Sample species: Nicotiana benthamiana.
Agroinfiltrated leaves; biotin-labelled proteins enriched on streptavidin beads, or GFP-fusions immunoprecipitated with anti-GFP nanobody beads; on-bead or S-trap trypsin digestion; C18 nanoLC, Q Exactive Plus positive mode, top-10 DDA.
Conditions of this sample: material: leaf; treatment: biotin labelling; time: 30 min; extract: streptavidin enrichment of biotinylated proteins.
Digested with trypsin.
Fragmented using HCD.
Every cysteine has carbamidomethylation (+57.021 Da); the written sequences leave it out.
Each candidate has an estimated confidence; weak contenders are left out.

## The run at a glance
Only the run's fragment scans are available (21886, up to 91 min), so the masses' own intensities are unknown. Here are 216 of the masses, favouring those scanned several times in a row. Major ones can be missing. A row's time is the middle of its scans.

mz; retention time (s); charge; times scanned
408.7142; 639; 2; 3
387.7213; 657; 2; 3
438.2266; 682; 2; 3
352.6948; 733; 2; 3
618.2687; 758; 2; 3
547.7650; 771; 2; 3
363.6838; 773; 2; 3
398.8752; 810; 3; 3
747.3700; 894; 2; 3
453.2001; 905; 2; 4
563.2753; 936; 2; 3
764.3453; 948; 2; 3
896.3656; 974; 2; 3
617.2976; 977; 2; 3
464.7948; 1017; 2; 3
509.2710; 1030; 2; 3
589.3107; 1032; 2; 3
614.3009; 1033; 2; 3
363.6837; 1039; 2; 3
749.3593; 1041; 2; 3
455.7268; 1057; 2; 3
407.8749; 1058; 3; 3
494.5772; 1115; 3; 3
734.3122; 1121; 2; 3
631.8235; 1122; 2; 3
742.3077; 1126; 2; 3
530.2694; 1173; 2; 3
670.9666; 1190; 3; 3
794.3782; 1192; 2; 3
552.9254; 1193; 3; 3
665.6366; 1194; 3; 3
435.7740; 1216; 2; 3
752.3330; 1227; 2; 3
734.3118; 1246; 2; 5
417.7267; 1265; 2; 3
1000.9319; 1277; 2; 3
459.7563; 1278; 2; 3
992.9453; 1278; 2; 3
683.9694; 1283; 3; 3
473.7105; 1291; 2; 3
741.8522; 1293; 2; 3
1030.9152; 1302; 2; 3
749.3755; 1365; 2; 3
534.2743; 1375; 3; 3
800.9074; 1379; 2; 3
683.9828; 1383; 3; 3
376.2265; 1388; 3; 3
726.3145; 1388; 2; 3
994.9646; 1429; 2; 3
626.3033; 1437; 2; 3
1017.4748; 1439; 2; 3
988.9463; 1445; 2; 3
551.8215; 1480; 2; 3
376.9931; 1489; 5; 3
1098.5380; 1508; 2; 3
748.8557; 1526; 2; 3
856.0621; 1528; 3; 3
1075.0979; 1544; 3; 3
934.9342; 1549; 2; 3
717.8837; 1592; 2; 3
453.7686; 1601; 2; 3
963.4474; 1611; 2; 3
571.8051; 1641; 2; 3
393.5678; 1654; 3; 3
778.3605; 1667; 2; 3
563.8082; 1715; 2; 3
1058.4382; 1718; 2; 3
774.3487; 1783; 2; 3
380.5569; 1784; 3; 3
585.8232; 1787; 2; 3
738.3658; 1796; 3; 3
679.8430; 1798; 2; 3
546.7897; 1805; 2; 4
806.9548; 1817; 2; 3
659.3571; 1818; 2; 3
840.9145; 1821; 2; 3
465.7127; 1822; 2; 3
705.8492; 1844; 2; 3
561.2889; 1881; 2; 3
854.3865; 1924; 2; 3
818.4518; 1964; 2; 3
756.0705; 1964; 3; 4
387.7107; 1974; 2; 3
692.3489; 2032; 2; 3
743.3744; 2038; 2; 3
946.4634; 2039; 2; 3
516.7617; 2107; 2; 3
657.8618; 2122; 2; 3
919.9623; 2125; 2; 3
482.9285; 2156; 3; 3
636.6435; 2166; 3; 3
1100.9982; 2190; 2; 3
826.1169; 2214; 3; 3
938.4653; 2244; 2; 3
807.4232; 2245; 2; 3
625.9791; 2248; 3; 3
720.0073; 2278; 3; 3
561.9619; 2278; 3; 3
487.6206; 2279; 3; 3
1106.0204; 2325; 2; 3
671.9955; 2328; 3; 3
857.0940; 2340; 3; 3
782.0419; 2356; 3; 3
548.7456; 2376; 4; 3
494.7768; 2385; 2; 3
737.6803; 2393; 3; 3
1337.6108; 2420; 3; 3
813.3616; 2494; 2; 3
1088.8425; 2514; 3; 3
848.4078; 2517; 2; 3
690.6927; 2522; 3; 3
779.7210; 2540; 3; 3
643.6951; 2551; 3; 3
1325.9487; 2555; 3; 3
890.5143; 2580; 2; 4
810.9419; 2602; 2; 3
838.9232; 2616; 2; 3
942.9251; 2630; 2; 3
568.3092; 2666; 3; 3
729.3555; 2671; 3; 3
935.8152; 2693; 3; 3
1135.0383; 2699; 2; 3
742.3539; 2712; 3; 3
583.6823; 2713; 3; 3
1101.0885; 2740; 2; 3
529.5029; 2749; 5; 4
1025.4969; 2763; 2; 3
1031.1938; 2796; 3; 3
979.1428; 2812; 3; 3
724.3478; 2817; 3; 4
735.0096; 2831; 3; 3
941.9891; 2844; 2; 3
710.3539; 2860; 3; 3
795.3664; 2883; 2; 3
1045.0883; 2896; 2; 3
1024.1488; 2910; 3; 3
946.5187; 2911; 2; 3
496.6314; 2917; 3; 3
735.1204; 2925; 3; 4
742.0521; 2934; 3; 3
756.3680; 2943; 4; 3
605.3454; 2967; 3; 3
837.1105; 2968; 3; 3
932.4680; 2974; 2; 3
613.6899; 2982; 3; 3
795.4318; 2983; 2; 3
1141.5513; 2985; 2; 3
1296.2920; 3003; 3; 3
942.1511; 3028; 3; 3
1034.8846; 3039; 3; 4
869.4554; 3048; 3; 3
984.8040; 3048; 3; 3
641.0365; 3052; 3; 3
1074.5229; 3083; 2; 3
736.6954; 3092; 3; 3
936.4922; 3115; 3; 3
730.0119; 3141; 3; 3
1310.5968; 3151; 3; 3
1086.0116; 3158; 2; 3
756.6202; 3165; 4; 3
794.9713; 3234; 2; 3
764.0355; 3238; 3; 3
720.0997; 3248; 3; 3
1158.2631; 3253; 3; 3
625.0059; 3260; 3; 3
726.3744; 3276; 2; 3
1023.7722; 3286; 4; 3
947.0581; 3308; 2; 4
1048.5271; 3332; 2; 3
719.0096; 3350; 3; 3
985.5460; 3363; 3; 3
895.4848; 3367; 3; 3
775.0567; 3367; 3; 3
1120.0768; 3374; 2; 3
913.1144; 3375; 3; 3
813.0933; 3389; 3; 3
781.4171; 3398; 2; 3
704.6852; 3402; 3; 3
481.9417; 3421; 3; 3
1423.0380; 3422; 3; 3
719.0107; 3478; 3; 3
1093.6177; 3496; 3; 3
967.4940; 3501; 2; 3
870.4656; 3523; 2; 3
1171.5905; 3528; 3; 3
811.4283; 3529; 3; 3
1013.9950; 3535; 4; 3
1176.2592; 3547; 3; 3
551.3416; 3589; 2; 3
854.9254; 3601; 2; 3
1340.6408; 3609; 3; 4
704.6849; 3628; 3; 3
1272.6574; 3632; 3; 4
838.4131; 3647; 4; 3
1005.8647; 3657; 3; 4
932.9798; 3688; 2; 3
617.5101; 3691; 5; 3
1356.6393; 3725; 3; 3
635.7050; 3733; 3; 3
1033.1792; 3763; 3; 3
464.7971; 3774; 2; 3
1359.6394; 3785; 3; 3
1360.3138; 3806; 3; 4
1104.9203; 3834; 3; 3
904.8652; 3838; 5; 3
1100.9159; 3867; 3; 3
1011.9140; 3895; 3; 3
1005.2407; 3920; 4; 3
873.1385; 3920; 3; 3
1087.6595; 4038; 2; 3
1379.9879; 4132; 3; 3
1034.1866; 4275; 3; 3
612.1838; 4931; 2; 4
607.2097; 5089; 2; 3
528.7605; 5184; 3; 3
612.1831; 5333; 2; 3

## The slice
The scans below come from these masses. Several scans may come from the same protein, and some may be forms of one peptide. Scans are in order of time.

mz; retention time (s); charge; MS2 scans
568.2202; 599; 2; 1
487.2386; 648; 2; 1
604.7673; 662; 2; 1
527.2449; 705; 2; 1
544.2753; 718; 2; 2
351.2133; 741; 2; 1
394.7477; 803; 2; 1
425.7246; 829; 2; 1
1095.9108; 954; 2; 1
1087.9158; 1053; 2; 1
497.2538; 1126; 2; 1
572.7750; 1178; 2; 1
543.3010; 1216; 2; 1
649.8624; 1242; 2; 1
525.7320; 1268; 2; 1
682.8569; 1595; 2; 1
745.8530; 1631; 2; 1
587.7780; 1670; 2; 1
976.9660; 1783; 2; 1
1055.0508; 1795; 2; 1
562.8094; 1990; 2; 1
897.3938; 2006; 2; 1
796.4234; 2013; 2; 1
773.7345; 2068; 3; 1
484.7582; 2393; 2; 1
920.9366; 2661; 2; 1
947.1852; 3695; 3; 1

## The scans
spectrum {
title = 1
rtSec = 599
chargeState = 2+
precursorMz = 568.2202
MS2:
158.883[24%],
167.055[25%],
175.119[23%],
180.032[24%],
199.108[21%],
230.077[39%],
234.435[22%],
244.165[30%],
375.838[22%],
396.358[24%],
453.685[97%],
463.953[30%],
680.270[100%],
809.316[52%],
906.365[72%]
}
Match: DNPETDECR
Match confidence: near certain, 99%
Annotation: y1 at 175.119, b2 at 230.077, y7++ at 453.685, y5 at 680.270, y6 at 809.316, y7 at 906.365

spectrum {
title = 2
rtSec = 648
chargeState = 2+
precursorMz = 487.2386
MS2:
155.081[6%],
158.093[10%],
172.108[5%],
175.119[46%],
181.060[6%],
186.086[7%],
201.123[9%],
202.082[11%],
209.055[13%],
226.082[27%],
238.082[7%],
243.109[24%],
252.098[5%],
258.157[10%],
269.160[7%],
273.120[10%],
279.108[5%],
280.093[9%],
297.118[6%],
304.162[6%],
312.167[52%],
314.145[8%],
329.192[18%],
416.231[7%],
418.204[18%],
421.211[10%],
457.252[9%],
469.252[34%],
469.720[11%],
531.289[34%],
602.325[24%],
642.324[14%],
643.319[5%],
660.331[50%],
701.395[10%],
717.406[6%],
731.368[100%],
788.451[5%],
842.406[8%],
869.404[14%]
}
Match: NQAELNER
Match confidence: near certain, 99%
Annotation: y1-NH3 at 158.093, y1 at 175.119, b2-NH3 at 226.082, b2 at 243.109, b3-NH3 at 297.118, y2 at 304.162, b3 at 314.145, y3 at 418.204, y7-H2O++ at 421.211, y4 at 531.289, y5-H2O at 642.324, y5 at 660.331, y6 at 731.368, y7-NH3 at 842.406

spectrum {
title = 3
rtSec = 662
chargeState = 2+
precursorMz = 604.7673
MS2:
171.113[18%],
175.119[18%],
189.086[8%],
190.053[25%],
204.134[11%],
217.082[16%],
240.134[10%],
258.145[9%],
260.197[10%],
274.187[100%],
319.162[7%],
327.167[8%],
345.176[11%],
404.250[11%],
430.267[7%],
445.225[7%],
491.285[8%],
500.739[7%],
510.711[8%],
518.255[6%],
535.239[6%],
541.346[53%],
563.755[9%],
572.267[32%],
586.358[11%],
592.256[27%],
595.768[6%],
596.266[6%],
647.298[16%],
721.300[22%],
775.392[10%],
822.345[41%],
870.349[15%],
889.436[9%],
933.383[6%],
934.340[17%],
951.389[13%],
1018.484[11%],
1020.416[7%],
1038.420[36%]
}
Match: GLSETEGSEDGK
Match confidence: near certain, 99%
Annotation: b2 at 171.113, y2 at 204.134, b3-H2O at 240.134, b3 at 258.145, y3 at 319.162, y10-H2O++ at 510.711, y5 at 535.239, y6 at 592.256, y7 at 721.300, y8 at 822.345, y9-H2O at 933.383, y9 at 951.389, y10-H2O at 1020.416, y10 at 1038.420

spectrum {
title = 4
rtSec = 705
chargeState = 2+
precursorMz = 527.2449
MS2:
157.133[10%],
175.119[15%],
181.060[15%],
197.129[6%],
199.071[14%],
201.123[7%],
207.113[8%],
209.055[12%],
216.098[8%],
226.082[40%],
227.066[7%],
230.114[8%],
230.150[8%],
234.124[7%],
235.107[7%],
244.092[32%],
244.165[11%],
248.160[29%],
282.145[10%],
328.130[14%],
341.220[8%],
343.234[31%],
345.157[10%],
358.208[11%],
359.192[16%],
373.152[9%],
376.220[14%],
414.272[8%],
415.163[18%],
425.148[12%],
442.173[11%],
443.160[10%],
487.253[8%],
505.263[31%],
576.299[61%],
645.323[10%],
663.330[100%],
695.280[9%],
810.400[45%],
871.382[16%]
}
Match: ENFSAEQTK
Match confidence: near certain, 99%
Annotation: int(FS-CO) at 207.113, a2 at 216.098, b2-H2O at 226.082, b2-NH3 at 227.066, int(QT) at 230.114, y2-H2O at 230.150, int(FS) at 235.107, b2 at 244.092, y2 at 248.160, y3-H2O at 358.208, y3-NH3 at 359.192, b3-H2O at 373.152, y3 at 376.220, y4-H2O at 487.253, y4 at 505.263, y5 at 576.299, y6-H2O at 645.323, y6 at 663.330, y7 at 810.400

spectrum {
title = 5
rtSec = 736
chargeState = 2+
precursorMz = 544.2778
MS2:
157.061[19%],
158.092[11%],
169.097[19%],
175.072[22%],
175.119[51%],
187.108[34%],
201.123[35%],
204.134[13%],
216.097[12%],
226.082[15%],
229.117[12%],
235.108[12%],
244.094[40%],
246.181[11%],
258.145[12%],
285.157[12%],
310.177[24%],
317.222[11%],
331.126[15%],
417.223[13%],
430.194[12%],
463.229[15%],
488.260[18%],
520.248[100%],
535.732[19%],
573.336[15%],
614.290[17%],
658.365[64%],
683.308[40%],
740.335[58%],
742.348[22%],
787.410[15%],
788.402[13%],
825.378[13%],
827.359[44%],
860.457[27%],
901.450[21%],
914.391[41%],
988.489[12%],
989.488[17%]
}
Match: VSNELGAGNAR
Match confidence: near certain, 99%
Annotation: y1-NH3 at 158.092, b2-H2O at 169.097, y1 at 175.119, b2 at 187.108, int(SNE) at 331.126, y4 at 417.223, b4 at 430.194, y5 at 488.260, y7 at 658.365, y8 at 787.410, b9-NH3 at 825.378, y9 at 901.450, y10 at 988.489

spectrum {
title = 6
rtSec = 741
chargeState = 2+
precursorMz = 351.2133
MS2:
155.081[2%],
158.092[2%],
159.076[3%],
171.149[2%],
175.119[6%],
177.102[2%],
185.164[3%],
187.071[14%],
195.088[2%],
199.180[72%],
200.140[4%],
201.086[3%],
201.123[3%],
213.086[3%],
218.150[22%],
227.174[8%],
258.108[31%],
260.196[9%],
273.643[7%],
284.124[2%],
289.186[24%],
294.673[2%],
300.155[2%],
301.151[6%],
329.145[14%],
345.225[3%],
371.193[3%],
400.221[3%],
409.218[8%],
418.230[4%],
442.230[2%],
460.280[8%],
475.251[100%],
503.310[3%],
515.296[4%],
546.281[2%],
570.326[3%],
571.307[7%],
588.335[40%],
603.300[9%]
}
Match: LIGEAAK
Match confidence: very likely, 90%
Annotation: int(GE-CO) at 159.076, int(GE) at 187.071, a2 at 199.180, y2-H2O at 200.140, int(EA) at 201.086, y2-NH3 at 201.123, y2 at 218.150, b2 at 227.174, int(GEA) at 258.108, y3 at 289.186, y6++ at 294.673, int(IGE) at 300.155, int(GEAA) at 329.145, int(IGEA) at 371.193, y4-H2O at 400.221, y4 at 418.230, y5 at 475.251, y6-H2O at 570.326, y6-NH3 at 571.307, y6 at 588.335

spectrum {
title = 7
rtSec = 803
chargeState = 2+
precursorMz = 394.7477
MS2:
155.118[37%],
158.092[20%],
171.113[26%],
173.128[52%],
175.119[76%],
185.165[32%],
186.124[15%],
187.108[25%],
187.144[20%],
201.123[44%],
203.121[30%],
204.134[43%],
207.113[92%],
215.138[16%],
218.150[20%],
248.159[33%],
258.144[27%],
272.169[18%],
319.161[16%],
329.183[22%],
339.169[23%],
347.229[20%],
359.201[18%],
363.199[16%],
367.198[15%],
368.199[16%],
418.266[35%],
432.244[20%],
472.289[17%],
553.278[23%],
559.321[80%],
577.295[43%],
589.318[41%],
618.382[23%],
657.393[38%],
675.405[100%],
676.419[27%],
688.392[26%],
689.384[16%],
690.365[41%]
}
Match: IGTVAVTK
Match confidence: near certain, 99%
Annotation: b2 at 171.113, y4-NH3++ at 201.123, y2 at 248.159, int(GTV) at 258.144, int(GTVA) at 329.183, y3 at 347.229, y4 at 418.266, y6 at 618.382, y7-H2O at 657.393, y7 at 675.405

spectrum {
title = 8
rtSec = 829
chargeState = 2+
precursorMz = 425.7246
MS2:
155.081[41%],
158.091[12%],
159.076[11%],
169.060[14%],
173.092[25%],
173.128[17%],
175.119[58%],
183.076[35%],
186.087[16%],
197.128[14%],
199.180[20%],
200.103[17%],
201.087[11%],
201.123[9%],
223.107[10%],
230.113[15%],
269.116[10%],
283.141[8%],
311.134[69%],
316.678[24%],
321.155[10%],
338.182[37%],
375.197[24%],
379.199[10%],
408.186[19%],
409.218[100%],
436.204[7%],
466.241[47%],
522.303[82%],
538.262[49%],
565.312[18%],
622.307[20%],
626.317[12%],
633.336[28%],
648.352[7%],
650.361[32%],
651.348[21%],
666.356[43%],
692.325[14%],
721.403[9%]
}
Match: EAQLAYR
Match confidence: near certain, 99%
Annotation: y1-NH3 at 158.091, a2 at 173.092, y1 at 175.119, b2-H2O at 183.076, int(AQ) at 200.103, b2 at 201.087, b3-H2O at 311.134, y2-NH3 at 321.155, y2 at 338.182, y3 at 409.218, y4 at 522.303, y5-NH3 at 633.336, y5 at 650.361, y6 at 721.403

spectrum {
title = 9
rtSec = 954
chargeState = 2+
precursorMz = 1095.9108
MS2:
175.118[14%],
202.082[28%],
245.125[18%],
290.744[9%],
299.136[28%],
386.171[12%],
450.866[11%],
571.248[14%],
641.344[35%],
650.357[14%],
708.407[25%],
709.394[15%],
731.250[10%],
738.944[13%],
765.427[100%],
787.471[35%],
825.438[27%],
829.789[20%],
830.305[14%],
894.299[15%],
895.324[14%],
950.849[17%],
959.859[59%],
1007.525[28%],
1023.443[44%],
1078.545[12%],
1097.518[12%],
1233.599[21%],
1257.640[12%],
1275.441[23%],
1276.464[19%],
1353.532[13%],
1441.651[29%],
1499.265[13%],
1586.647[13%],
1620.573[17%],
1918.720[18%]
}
Match: SGGAP[+15.9949]GGASEESNEDDDSHDEL
Match confidence: toss-up, 40%
Annotation: b3 at 202.082, int(GGAP[+15.9949]) at 299.136, b5 at 386.171, b8 at 571.248, y7 at 830.305, y18-H2O++ at 950.849, y18++ at 959.859, y11 at 1275.441, y14 at 1620.573, y18 at 1918.720

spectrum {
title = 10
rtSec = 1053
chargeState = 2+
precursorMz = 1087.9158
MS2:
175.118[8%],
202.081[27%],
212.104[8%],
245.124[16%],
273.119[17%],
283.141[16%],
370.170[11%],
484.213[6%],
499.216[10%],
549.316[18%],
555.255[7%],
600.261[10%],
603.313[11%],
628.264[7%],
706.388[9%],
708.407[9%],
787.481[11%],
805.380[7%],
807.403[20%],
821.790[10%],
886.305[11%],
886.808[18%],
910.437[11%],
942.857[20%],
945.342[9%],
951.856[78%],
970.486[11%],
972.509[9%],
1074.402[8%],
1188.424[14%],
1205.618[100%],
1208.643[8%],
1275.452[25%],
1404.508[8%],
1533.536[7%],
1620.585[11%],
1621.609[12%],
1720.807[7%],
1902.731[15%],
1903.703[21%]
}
Match: SGGAPGGASEESNEDDDSHDEL
Match confidence: near certain, 99%
Annotation: b3 at 202.081, int(PGG) at 212.104, a4 at 245.124, b4 at 273.119, int(GGAP) at 283.141, b5 at 370.170, b7 at 484.213, int(PGGASE) at 499.216, b8 at 555.255, y5 at 600.261, y18-H2O++ at 942.857, y8 at 945.342, y18++ at 951.856, y10 at 1188.424, y11 at 1275.452, y12 at 1404.508, y13 at 1533.536, y14 at 1620.585, y18 at 1902.731

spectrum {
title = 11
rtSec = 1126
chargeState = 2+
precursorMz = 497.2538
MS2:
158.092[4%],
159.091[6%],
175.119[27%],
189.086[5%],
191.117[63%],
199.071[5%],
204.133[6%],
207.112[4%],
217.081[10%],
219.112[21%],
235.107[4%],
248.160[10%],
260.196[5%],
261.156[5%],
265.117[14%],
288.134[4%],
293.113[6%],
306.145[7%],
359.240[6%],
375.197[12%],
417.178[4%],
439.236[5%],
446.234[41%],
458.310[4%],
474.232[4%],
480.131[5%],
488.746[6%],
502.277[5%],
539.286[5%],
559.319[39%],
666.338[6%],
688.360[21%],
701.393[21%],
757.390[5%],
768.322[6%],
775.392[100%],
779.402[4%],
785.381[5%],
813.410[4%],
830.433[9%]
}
Match: AFSEIAAER
Match confidence: near certain, 99%
Annotation: y1-NH3 at 158.092, y1 at 175.119, int(SE-CO) at 189.086, a2 at 191.117, int(SE-H2O) at 199.071, int(FS-CO) at 207.112, int(SE) at 217.081, b2 at 219.112, int(FS) at 235.107, b3-H2O at 288.134, b3 at 306.145, y3 at 375.197, b4-H2O at 417.178, y4 at 446.234, y5 at 559.319, y6 at 688.360, y7 at 775.392

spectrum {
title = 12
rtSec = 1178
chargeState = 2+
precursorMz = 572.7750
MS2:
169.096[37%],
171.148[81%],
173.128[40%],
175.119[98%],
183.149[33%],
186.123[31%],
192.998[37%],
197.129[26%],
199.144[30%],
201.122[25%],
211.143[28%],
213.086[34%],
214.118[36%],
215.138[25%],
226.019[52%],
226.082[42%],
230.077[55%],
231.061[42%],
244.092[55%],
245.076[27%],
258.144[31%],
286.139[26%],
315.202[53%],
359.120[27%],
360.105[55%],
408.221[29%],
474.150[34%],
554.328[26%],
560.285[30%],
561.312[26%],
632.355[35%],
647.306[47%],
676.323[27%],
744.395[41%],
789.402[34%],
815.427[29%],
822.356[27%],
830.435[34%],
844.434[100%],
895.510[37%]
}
Match: NDAPDAAIAMR
Match confidence: near certain, 99%
Annotation: y1 at 175.119, b2 at 230.077, y5 at 561.312, y6 at 632.355, b9-NH3 at 822.356, y8 at 844.434

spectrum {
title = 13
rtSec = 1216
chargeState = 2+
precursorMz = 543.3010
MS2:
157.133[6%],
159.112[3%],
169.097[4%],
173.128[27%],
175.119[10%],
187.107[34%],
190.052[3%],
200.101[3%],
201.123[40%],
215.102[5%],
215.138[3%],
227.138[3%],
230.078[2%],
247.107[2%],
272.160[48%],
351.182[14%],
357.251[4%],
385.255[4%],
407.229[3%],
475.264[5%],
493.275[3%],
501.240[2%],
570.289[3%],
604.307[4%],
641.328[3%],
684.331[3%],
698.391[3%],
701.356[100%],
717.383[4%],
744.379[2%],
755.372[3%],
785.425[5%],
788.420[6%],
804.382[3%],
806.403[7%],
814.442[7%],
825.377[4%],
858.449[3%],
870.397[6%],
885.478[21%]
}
Match: SLAIPENSVR
Match confidence: near certain, 99%
Annotation: int(SV-CO) at 159.112, int(SV-H2O) at 169.097, a2 at 173.128, y1 at 175.119, int(SV) at 187.107, b2 at 201.123, b3 at 272.160, y6++ at 351.182, y4 at 475.264, y5 at 604.307, y6-NH3 at 684.331, y6 at 701.356, y7 at 814.442, y8 at 885.478
Looks chimeric with: DVDNAYM[+15.9949]IK, charge 2, m/z 542.75; its peaks: b2 at 215.102, y3 at 407.229, y5 at 641.328, y6 at 755.372, y7 at 870.397

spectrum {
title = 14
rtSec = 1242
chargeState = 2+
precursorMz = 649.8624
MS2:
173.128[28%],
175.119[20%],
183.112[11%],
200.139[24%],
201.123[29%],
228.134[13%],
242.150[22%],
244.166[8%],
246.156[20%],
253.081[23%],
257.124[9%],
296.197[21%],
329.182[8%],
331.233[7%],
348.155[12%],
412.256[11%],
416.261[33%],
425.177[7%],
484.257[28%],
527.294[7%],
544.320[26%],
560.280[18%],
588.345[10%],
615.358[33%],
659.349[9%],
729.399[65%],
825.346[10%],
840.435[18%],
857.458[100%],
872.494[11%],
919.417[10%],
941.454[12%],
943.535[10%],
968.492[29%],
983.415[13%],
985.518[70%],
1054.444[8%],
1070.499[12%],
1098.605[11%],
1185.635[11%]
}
Match: LSIQQNAQGLAR
Match confidence: near certain, 99%
Annotation: a2 at 173.128, y1 at 175.119, b2-H2O at 183.112, b2 at 201.123, int(IQ) at 242.150, y2 at 246.156, int(QQ) at 257.124, b3-H2O at 296.197, int(SIQ) at 329.182, y4 at 416.261, y5-NH3 at 527.294, y5 at 544.320, y6 at 615.358, y7 at 729.399, y8-NH3 at 840.435, y8 at 857.458, y9-NH3 at 968.492, y9 at 985.518, y10 at 1098.605, y11 at 1185.635

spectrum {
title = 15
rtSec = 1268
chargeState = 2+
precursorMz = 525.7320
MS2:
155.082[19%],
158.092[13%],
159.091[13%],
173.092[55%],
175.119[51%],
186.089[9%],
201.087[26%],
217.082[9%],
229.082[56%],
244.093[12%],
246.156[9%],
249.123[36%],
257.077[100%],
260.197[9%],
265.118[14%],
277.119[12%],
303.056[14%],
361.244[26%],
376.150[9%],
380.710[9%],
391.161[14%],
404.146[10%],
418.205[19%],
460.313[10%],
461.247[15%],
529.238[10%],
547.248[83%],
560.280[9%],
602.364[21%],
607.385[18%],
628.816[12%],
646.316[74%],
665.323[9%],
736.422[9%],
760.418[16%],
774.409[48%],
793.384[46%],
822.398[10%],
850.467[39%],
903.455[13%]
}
Match: unknown

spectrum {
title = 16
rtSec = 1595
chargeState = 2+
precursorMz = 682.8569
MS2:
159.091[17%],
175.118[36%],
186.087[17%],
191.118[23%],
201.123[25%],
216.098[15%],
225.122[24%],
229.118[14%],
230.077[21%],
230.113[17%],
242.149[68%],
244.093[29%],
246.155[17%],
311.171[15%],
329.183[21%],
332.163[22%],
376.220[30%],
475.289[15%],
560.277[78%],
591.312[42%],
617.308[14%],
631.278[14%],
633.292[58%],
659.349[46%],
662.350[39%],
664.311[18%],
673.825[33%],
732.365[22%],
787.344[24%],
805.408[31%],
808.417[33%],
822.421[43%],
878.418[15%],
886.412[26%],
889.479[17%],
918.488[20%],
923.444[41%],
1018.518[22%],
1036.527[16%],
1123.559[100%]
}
Match: LQSIDGFEVTQK
Match confidence: near certain, 99%
Annotation: b2-NH3 at 225.122, b2 at 242.149, b3-H2O at 311.171, b3 at 329.183, y3 at 376.220, y4 at 475.289, y11-H2O++ at 617.308, y7 at 808.417, y8 at 923.444, y9-H2O at 1018.518, y9 at 1036.527, y10 at 1123.559

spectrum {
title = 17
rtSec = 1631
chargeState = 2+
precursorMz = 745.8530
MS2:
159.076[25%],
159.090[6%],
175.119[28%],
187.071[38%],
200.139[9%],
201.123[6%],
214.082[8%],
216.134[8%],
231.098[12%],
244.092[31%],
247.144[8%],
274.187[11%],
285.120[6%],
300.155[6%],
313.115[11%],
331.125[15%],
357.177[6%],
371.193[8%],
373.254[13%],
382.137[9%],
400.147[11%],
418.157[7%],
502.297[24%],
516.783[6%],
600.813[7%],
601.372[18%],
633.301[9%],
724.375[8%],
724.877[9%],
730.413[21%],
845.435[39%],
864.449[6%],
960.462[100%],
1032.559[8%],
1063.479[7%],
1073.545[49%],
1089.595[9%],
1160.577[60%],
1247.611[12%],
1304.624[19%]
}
Match: DAGSSLDDEVEVVR
Match confidence: near certain, 99%
Annotation: a2 at 159.076, y1 at 175.119, b2 at 187.071, int(SL) at 201.123, b3 at 244.092, y2 at 274.187, b4-H2O at 313.115, b4 at 331.125, y3 at 373.254, b5-H2O at 400.147, b5 at 418.157, y4 at 502.297, y5 at 601.372, y6 at 730.413, y7 at 845.435, y8 at 960.462, y9 at 1073.545, y10 at 1160.577, y11 at 1247.611, y12 at 1304.624

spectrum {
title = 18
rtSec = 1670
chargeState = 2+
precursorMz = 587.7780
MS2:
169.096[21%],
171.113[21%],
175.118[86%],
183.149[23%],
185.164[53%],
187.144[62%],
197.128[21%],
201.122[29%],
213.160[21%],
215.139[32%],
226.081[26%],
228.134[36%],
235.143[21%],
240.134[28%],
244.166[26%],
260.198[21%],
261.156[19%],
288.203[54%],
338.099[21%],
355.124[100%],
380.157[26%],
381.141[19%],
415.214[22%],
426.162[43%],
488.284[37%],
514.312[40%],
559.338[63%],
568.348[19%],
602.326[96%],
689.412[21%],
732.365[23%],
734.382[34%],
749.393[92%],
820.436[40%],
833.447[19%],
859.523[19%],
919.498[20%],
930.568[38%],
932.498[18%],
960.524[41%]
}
Match: [-17.0265]-QNEAFNAELR
Match confidence: near certain, 99%
Annotation: y1 at 175.118, b2 at 226.081, y2 at 288.203, b3-NH3 at 338.099, b3 at 355.124, b4 at 426.162, y4 at 488.284, y5 at 602.326, y6-NH3 at 732.365, y6 at 749.393, y7 at 820.436

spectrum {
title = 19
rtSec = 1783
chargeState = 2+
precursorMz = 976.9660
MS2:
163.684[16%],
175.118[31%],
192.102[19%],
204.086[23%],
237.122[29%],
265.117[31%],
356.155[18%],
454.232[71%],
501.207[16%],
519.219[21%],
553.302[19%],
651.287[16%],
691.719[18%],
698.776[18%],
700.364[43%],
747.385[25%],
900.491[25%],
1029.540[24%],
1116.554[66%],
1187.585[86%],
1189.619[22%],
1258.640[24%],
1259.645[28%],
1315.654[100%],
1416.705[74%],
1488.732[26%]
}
Match: YTGGSATGAASESLFVSGYK
Match confidence: near certain, 99%
Annotation: a2 at 237.122, b2 at 265.117, y4 at 454.232, b6-H2O at 519.219, y5 at 553.302, y6 at 700.364, y8 at 900.491, y9 at 1029.540, y10 at 1116.554, y11 at 1187.585, y12 at 1258.640, y12 M+1 at 1259.645, y13 at 1315.654, y14 at 1416.705

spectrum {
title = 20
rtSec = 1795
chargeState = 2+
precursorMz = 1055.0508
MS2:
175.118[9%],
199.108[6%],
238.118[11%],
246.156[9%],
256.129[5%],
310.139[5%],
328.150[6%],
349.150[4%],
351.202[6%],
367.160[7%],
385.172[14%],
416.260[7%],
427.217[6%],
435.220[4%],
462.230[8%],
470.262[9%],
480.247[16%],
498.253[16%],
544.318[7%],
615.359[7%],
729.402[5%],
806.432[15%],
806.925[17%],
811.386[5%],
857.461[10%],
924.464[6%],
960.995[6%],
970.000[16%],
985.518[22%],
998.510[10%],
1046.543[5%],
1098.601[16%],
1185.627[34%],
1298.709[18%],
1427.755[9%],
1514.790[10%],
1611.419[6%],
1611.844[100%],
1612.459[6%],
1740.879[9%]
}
Compared with scan 14, the neutral mass is about 810.38 Da heavier. Recurring here: that scan's y4, y5, y6, y7, y8, y9, y10 and y11.
Match: IGPTEPSELSIQQNAQGLAR
Match confidence: near certain, 99%
Annotation: y1 at 175.118, int(PT) at 199.108, int(GPT-H2O) at 238.118, y2 at 246.156, int(GPT) at 256.129, int(PTE-H2O) at 310.139, int(PTE) at 328.150, b4-H2O at 351.202, int(GPTE) at 385.172, y4 at 416.260, int(PSEL) at 427.217, a5 at 470.262, b5-H2O at 480.247, b5 at 498.253, y5 at 544.318, y6 at 615.359, y7 at 729.402, y15++ at 806.432, b8 at 811.386, y8 at 857.461, b9 at 924.464, y18-H2O++ at 960.995, y18++ at 970.000, y9 at 985.518, y19++ at 998.510, prec-NH3++ at 1046.543, y10 at 1098.601, y11 at 1185.627, y12 at 1298.709, y13 at 1427.755, y14 at 1514.790, y15 at 1611.844, y16 at 1740.879

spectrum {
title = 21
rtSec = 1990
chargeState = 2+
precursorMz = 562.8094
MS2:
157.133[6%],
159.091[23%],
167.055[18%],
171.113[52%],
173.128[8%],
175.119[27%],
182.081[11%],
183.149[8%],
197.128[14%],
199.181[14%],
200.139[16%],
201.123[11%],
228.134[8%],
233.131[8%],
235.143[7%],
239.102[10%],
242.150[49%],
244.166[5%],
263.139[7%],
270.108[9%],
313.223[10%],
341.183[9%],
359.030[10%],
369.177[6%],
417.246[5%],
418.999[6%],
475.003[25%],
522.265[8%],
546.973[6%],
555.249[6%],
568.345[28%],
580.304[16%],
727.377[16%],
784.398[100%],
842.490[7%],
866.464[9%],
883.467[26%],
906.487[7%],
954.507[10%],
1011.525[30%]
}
Match: LGAVGFYLER
Match confidence: near certain, 99%
Annotation: b2 at 171.113, y1 at 175.119, int(GAV) at 228.134, b3 at 242.150, y3 at 417.246, y4 at 580.304, y5 at 727.377, y6 at 784.398, y7 at 883.467, y8 at 954.507, y9 at 1011.525

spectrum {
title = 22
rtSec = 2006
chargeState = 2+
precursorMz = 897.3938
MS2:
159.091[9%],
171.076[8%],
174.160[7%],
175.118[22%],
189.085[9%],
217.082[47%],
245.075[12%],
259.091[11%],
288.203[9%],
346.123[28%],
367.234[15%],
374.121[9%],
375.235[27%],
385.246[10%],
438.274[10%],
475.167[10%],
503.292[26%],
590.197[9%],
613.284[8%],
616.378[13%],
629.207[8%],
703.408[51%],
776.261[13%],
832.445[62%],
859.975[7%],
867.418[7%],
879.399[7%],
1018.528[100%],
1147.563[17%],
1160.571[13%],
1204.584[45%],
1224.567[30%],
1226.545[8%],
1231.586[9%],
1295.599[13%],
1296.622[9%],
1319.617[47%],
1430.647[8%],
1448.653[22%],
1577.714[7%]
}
Match: TDEEDGEWESLQSLR
Match confidence: near certain, 99%
Annotation: imm W at 159.091, y1 at 175.118, a2 at 189.085, b2 at 217.082, int(DE) at 245.075, int(EE) at 259.091, y2 at 288.203, b3 at 346.123, int(DEE) at 374.121, y3 at 375.235, b4 at 475.167, y4 at 503.292, b5 at 590.197, y5 at 616.378, b6-H2O at 629.207, y6 at 703.408, b7 at 776.261, y7 at 832.445, y8 at 1018.528, y9 at 1147.563, y10 at 1204.584, y11 at 1319.617, y12-H2O at 1430.647, y12 at 1448.653, y13 at 1577.714

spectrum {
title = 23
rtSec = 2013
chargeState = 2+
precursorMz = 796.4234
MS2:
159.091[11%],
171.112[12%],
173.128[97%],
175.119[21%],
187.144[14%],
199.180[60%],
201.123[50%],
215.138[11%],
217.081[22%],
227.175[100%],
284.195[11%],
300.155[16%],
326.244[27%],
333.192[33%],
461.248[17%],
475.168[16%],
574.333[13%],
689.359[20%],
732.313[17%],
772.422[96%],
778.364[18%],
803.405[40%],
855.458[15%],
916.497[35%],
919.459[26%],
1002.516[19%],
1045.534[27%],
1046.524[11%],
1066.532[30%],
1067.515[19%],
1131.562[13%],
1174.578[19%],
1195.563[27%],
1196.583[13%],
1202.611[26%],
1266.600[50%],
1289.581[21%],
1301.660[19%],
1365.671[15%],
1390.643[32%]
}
Match: LLVAEFM[+15.9949]PNETLAK
Match confidence: very likely, 90%
Annotation: int(VA) at 171.112, int(TL-CO) at 187.144, a2 at 199.180, y2-NH3 at 201.123, int(TL) at 215.138, b2 at 227.175, int(LVA) at 284.195, int(VAE) at 300.155, b3 at 326.244, y7 at 772.422, y8-CH4SO at 855.458, y8 at 919.459, y9 at 1066.532, y10-CH4SO at 1131.562, y10 at 1195.563, y11-CH4SO at 1202.611, y11 at 1266.600, y12 at 1365.671

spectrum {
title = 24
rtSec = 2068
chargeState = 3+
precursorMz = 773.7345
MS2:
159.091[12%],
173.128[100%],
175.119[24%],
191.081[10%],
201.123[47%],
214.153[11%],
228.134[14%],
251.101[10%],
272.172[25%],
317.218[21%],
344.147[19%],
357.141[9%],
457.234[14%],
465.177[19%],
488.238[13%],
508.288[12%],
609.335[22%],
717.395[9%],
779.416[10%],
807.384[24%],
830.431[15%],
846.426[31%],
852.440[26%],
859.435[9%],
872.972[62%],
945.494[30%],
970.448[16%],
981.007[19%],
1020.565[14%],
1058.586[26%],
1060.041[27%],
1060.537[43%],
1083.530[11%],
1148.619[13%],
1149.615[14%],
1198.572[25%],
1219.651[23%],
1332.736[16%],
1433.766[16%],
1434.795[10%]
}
Match: TVSASEPDVTLAQQIQHEIPR
Match confidence: near certain, 99%
Annotation: a2 at 173.128, y1 at 175.119, b2 at 201.123, y2 at 272.172, y12++ at 717.395, y6 at 779.416, y15++ at 872.972, y17++ at 981.007, y8 at 1020.565, y19++ at 1060.041, y19++ M+1 at 1060.537, y9 at 1148.619, y9 M+1 at 1149.615, y10 at 1219.651, y11 at 1332.736
Looks chimeric with: ISDTALVDAAVLSDR, charge 2, m/z 773.41; its peaks: b5 at 488.238, y8 at 846.426, y9 at 945.494, y10 at 1058.586

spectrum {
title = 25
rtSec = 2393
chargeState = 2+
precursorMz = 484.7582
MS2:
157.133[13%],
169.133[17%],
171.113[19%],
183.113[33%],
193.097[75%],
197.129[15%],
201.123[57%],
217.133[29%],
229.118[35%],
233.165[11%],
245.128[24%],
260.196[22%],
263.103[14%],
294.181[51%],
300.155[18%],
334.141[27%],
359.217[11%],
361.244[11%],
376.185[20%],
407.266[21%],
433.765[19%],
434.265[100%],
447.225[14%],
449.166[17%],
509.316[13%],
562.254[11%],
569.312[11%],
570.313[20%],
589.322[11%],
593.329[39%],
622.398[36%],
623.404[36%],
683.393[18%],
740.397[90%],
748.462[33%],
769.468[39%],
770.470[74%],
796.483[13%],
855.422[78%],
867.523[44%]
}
Match: LDFGELFK
Match confidence: near certain, 99%
Annotation: a2 at 201.123, b2 at 229.118, y2 at 294.181, int(GEL) at 300.155, int(FGE) at 334.141, b3 at 376.185, y3 at 407.266, int(FGEL) at 447.225, int(DFGE) at 449.166, b5 at 562.254, y5 at 593.329, y6 at 740.397, y7 at 855.422

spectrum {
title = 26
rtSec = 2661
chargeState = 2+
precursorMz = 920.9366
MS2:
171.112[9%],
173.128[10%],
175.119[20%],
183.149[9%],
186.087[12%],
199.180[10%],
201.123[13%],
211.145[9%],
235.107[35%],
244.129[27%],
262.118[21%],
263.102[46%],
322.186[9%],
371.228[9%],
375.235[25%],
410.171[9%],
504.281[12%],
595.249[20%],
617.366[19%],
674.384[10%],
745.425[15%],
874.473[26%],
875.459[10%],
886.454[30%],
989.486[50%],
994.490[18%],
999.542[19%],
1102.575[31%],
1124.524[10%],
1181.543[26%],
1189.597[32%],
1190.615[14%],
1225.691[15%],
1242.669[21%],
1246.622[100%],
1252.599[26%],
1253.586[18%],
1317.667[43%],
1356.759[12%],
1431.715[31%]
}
Match: DFFNAGSLDEQLESIR
Match confidence: near certain, 99%
Annotation: int(SL-CO) at 173.128, y1 at 175.119, int(NA) at 186.087, int(SL) at 201.123, a2 at 235.107, int(FN) at 262.118, b2 at 263.102, y3 at 375.235, b3 at 410.171, y4 at 504.281, b5 at 595.249, y5 at 617.366, y6 at 745.425, y7 at 874.473, y8 at 989.486, y9 at 1102.575, y10 at 1189.597, y11 at 1246.622, y12 at 1317.667, y13 at 1431.715

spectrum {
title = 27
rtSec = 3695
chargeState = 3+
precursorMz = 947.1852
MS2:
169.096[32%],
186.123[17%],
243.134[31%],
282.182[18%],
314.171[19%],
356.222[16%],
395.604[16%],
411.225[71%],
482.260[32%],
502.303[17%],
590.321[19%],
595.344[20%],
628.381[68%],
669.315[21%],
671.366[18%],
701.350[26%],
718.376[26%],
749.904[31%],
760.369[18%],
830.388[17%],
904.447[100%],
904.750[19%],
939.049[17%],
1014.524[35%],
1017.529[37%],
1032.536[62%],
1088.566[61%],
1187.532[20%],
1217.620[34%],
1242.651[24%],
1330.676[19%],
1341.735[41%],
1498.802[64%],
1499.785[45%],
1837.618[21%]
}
Match: LGFLASGTDVAPIVPALEAIWQNSLEK
Match confidence: very likely, 90%
Annotation: int(AP) at 169.096, int(LE) at 243.134, int(API) at 282.182, int(ALE) at 314.171, int(PALE) at 411.225, int(PALEA) at 482.260, b5 at 502.303, y5 at 590.321, int(PALEAI) at 595.344, y6-NH3 at 701.350, y6 at 718.376, y13++ at 749.904, y7 at 904.447, b11-H2O at 1014.524, y8 at 1017.529, b11 at 1032.536, y9 at 1088.566, y10 at 1217.620, b13 at 1242.651, y11 at 1330.676, b14 at 1341.735, y13 at 1498.802

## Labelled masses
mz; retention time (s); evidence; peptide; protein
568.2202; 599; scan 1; DNPETDECR; Calvin cycle protein CP12-1, chloroplastic-like (A0A1U7XBW3)
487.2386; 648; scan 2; NQAELNER; Tropinone reductase homolog At5g06060 (A0A1S3YNS5)
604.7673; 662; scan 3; GLSETEGSEDGK; Phosphoglucan, water dikinase, chloroplastic (A0A1U7WGS7)
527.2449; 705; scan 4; ENFSAEQTK; TOM1-like protein 2 (A0A1S4CDB0)
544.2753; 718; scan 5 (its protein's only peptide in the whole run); VSNELGAGNAR; Protein DETOXIFICATION (A0A1U7VGN5) (rests on one peptide)
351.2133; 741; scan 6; LIGEAAK; BIP5 (or a close relative)
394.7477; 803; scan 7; IGTVAVTK; Outer envelope pore protein 16, chloroplastic (A0A1U7X9Q6)
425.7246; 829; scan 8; EAQLAYR; Protein TIC110, chloroplastic (A0A1U7XRZ6)
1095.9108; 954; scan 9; SGGAP[+15.9949]GGASEESNEDDDSHDEL (only a guess); BIP5, if the peptide is right
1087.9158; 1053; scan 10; SGGAPGGASEESNEDDDSHDEL; BIP5
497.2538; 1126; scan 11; AFSEIAAER; TOM1-like protein 2 (A0A1S4CDB0)
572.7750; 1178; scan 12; NDAPDAAIAMR; Phosphoglucan, water dikinase, chloroplastic (A0A1U7WGS7)
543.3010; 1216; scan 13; SLAIPENSVR; Phosphoglucan, water dikinase, chloroplastic (A0A1U7WGS7)
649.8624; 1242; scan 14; LSIQQNAQGLAR; Fructose-bisphosphate aldolase (A0A1U7YCG5)
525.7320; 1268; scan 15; unknown; -
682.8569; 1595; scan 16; LQSIDGFEVTQK; RPL3
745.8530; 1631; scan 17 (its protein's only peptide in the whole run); DAGSSLDDEVEVVR; Coiled-coil domain-containing protein 18 isoform X1 (A0A1S3Z4F9) (rests on one peptide)
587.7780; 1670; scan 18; [-17.0265]-QNEAFNAELR; Protein TIC110, chloroplastic (A0A1U7XRZ6)
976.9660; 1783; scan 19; YTGGSATGAASESLFVSGYK; Fructose-bisphosphate aldolase (A0A1U7YCG5)
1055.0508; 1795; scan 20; IGPTEPSELSIQQNAQGLAR; Fructose-bisphosphate aldolase (A0A1U7YCG5)
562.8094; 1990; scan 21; LGAVGFYLER; Phosphoglucan, water dikinase, chloroplastic (A0A1U7WGS7)
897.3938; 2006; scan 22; TDEEDGEWESLQSLR; Protein TIC110, chloroplastic (A0A1U7XRZ6)
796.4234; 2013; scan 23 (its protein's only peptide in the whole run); LLVAEFM[+15.9949]PNETLAK; non-specific serine/threonine protein kinase (A0A1U7XYB3) (rests on one peptide)
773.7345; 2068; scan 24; TVSASEPDVTLAQQIQHEIPR; TOM1-like protein 2 (A0A1S4CDB0)
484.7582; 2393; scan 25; LDFGELFK; RPL3
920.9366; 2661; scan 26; DFFNAGSLDEQLESIR; Phosphoglucan, water dikinase, chloroplastic (A0A1U7WGS7)
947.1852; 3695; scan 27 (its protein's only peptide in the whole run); LGFLASGTDVAPIVPALEAIWQNSLEK; Uncharacterized aarF domain-containing protein kinase At4g31390, chloroplastic-like (A0A1U7Y2E0) (rests on one peptide)

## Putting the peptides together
- Scans 3, 12, 13, 21 and 26: 5 peptides of Phosphoglucan, water dikinase, chloroplastic (LOC104227331, A0A1U7WGS7, Nicotiana sylvestris). These scans cover residues 443-458, 521-531, 615-626, 665-674 and 1164-1173 of its 1200 residues.
- Scans 4, 11 and 24: 3 peptides of TOM1-like protein 2 (LOC107817777, A0A1S4CDB0, Nicotiana tabacum). These scans cover residues 119-127 and 200-229 of its 395 residues.
- Scans 6 and 10: 2 peptides of Luminal-binding protein 5 (BIP5, Q03685, Nicotiana tabacum). These scans cover residues 82-88 and 647-668 of its 668 residues. 1 of the peptides could also come from a close relative. Scan 9 may belong here too.
- Scans 8, 18 and 22: 3 peptides of Protein TIC110, chloroplastic (LOC104236906, A0A1U7XRZ6, Nicotiana sylvestris). These scans cover residues 51-60, 196-202 and 543-557 of its 882 residues.
- Scans 14, 19 and 20: 3 peptides of Fructose-bisphosphate aldolase (LOC104245697, A0A1U7YCG5, Nicotiana sylvestris). These scans cover residues 149-168 and 337-356 of its 357 residues.
- Scans 16 and 25: 2 peptides of Large ribosomal subunit protein uL3c (RPL3, O80360, Nicotiana tabacum). These scans cover residues 127-146 of its 259 residues.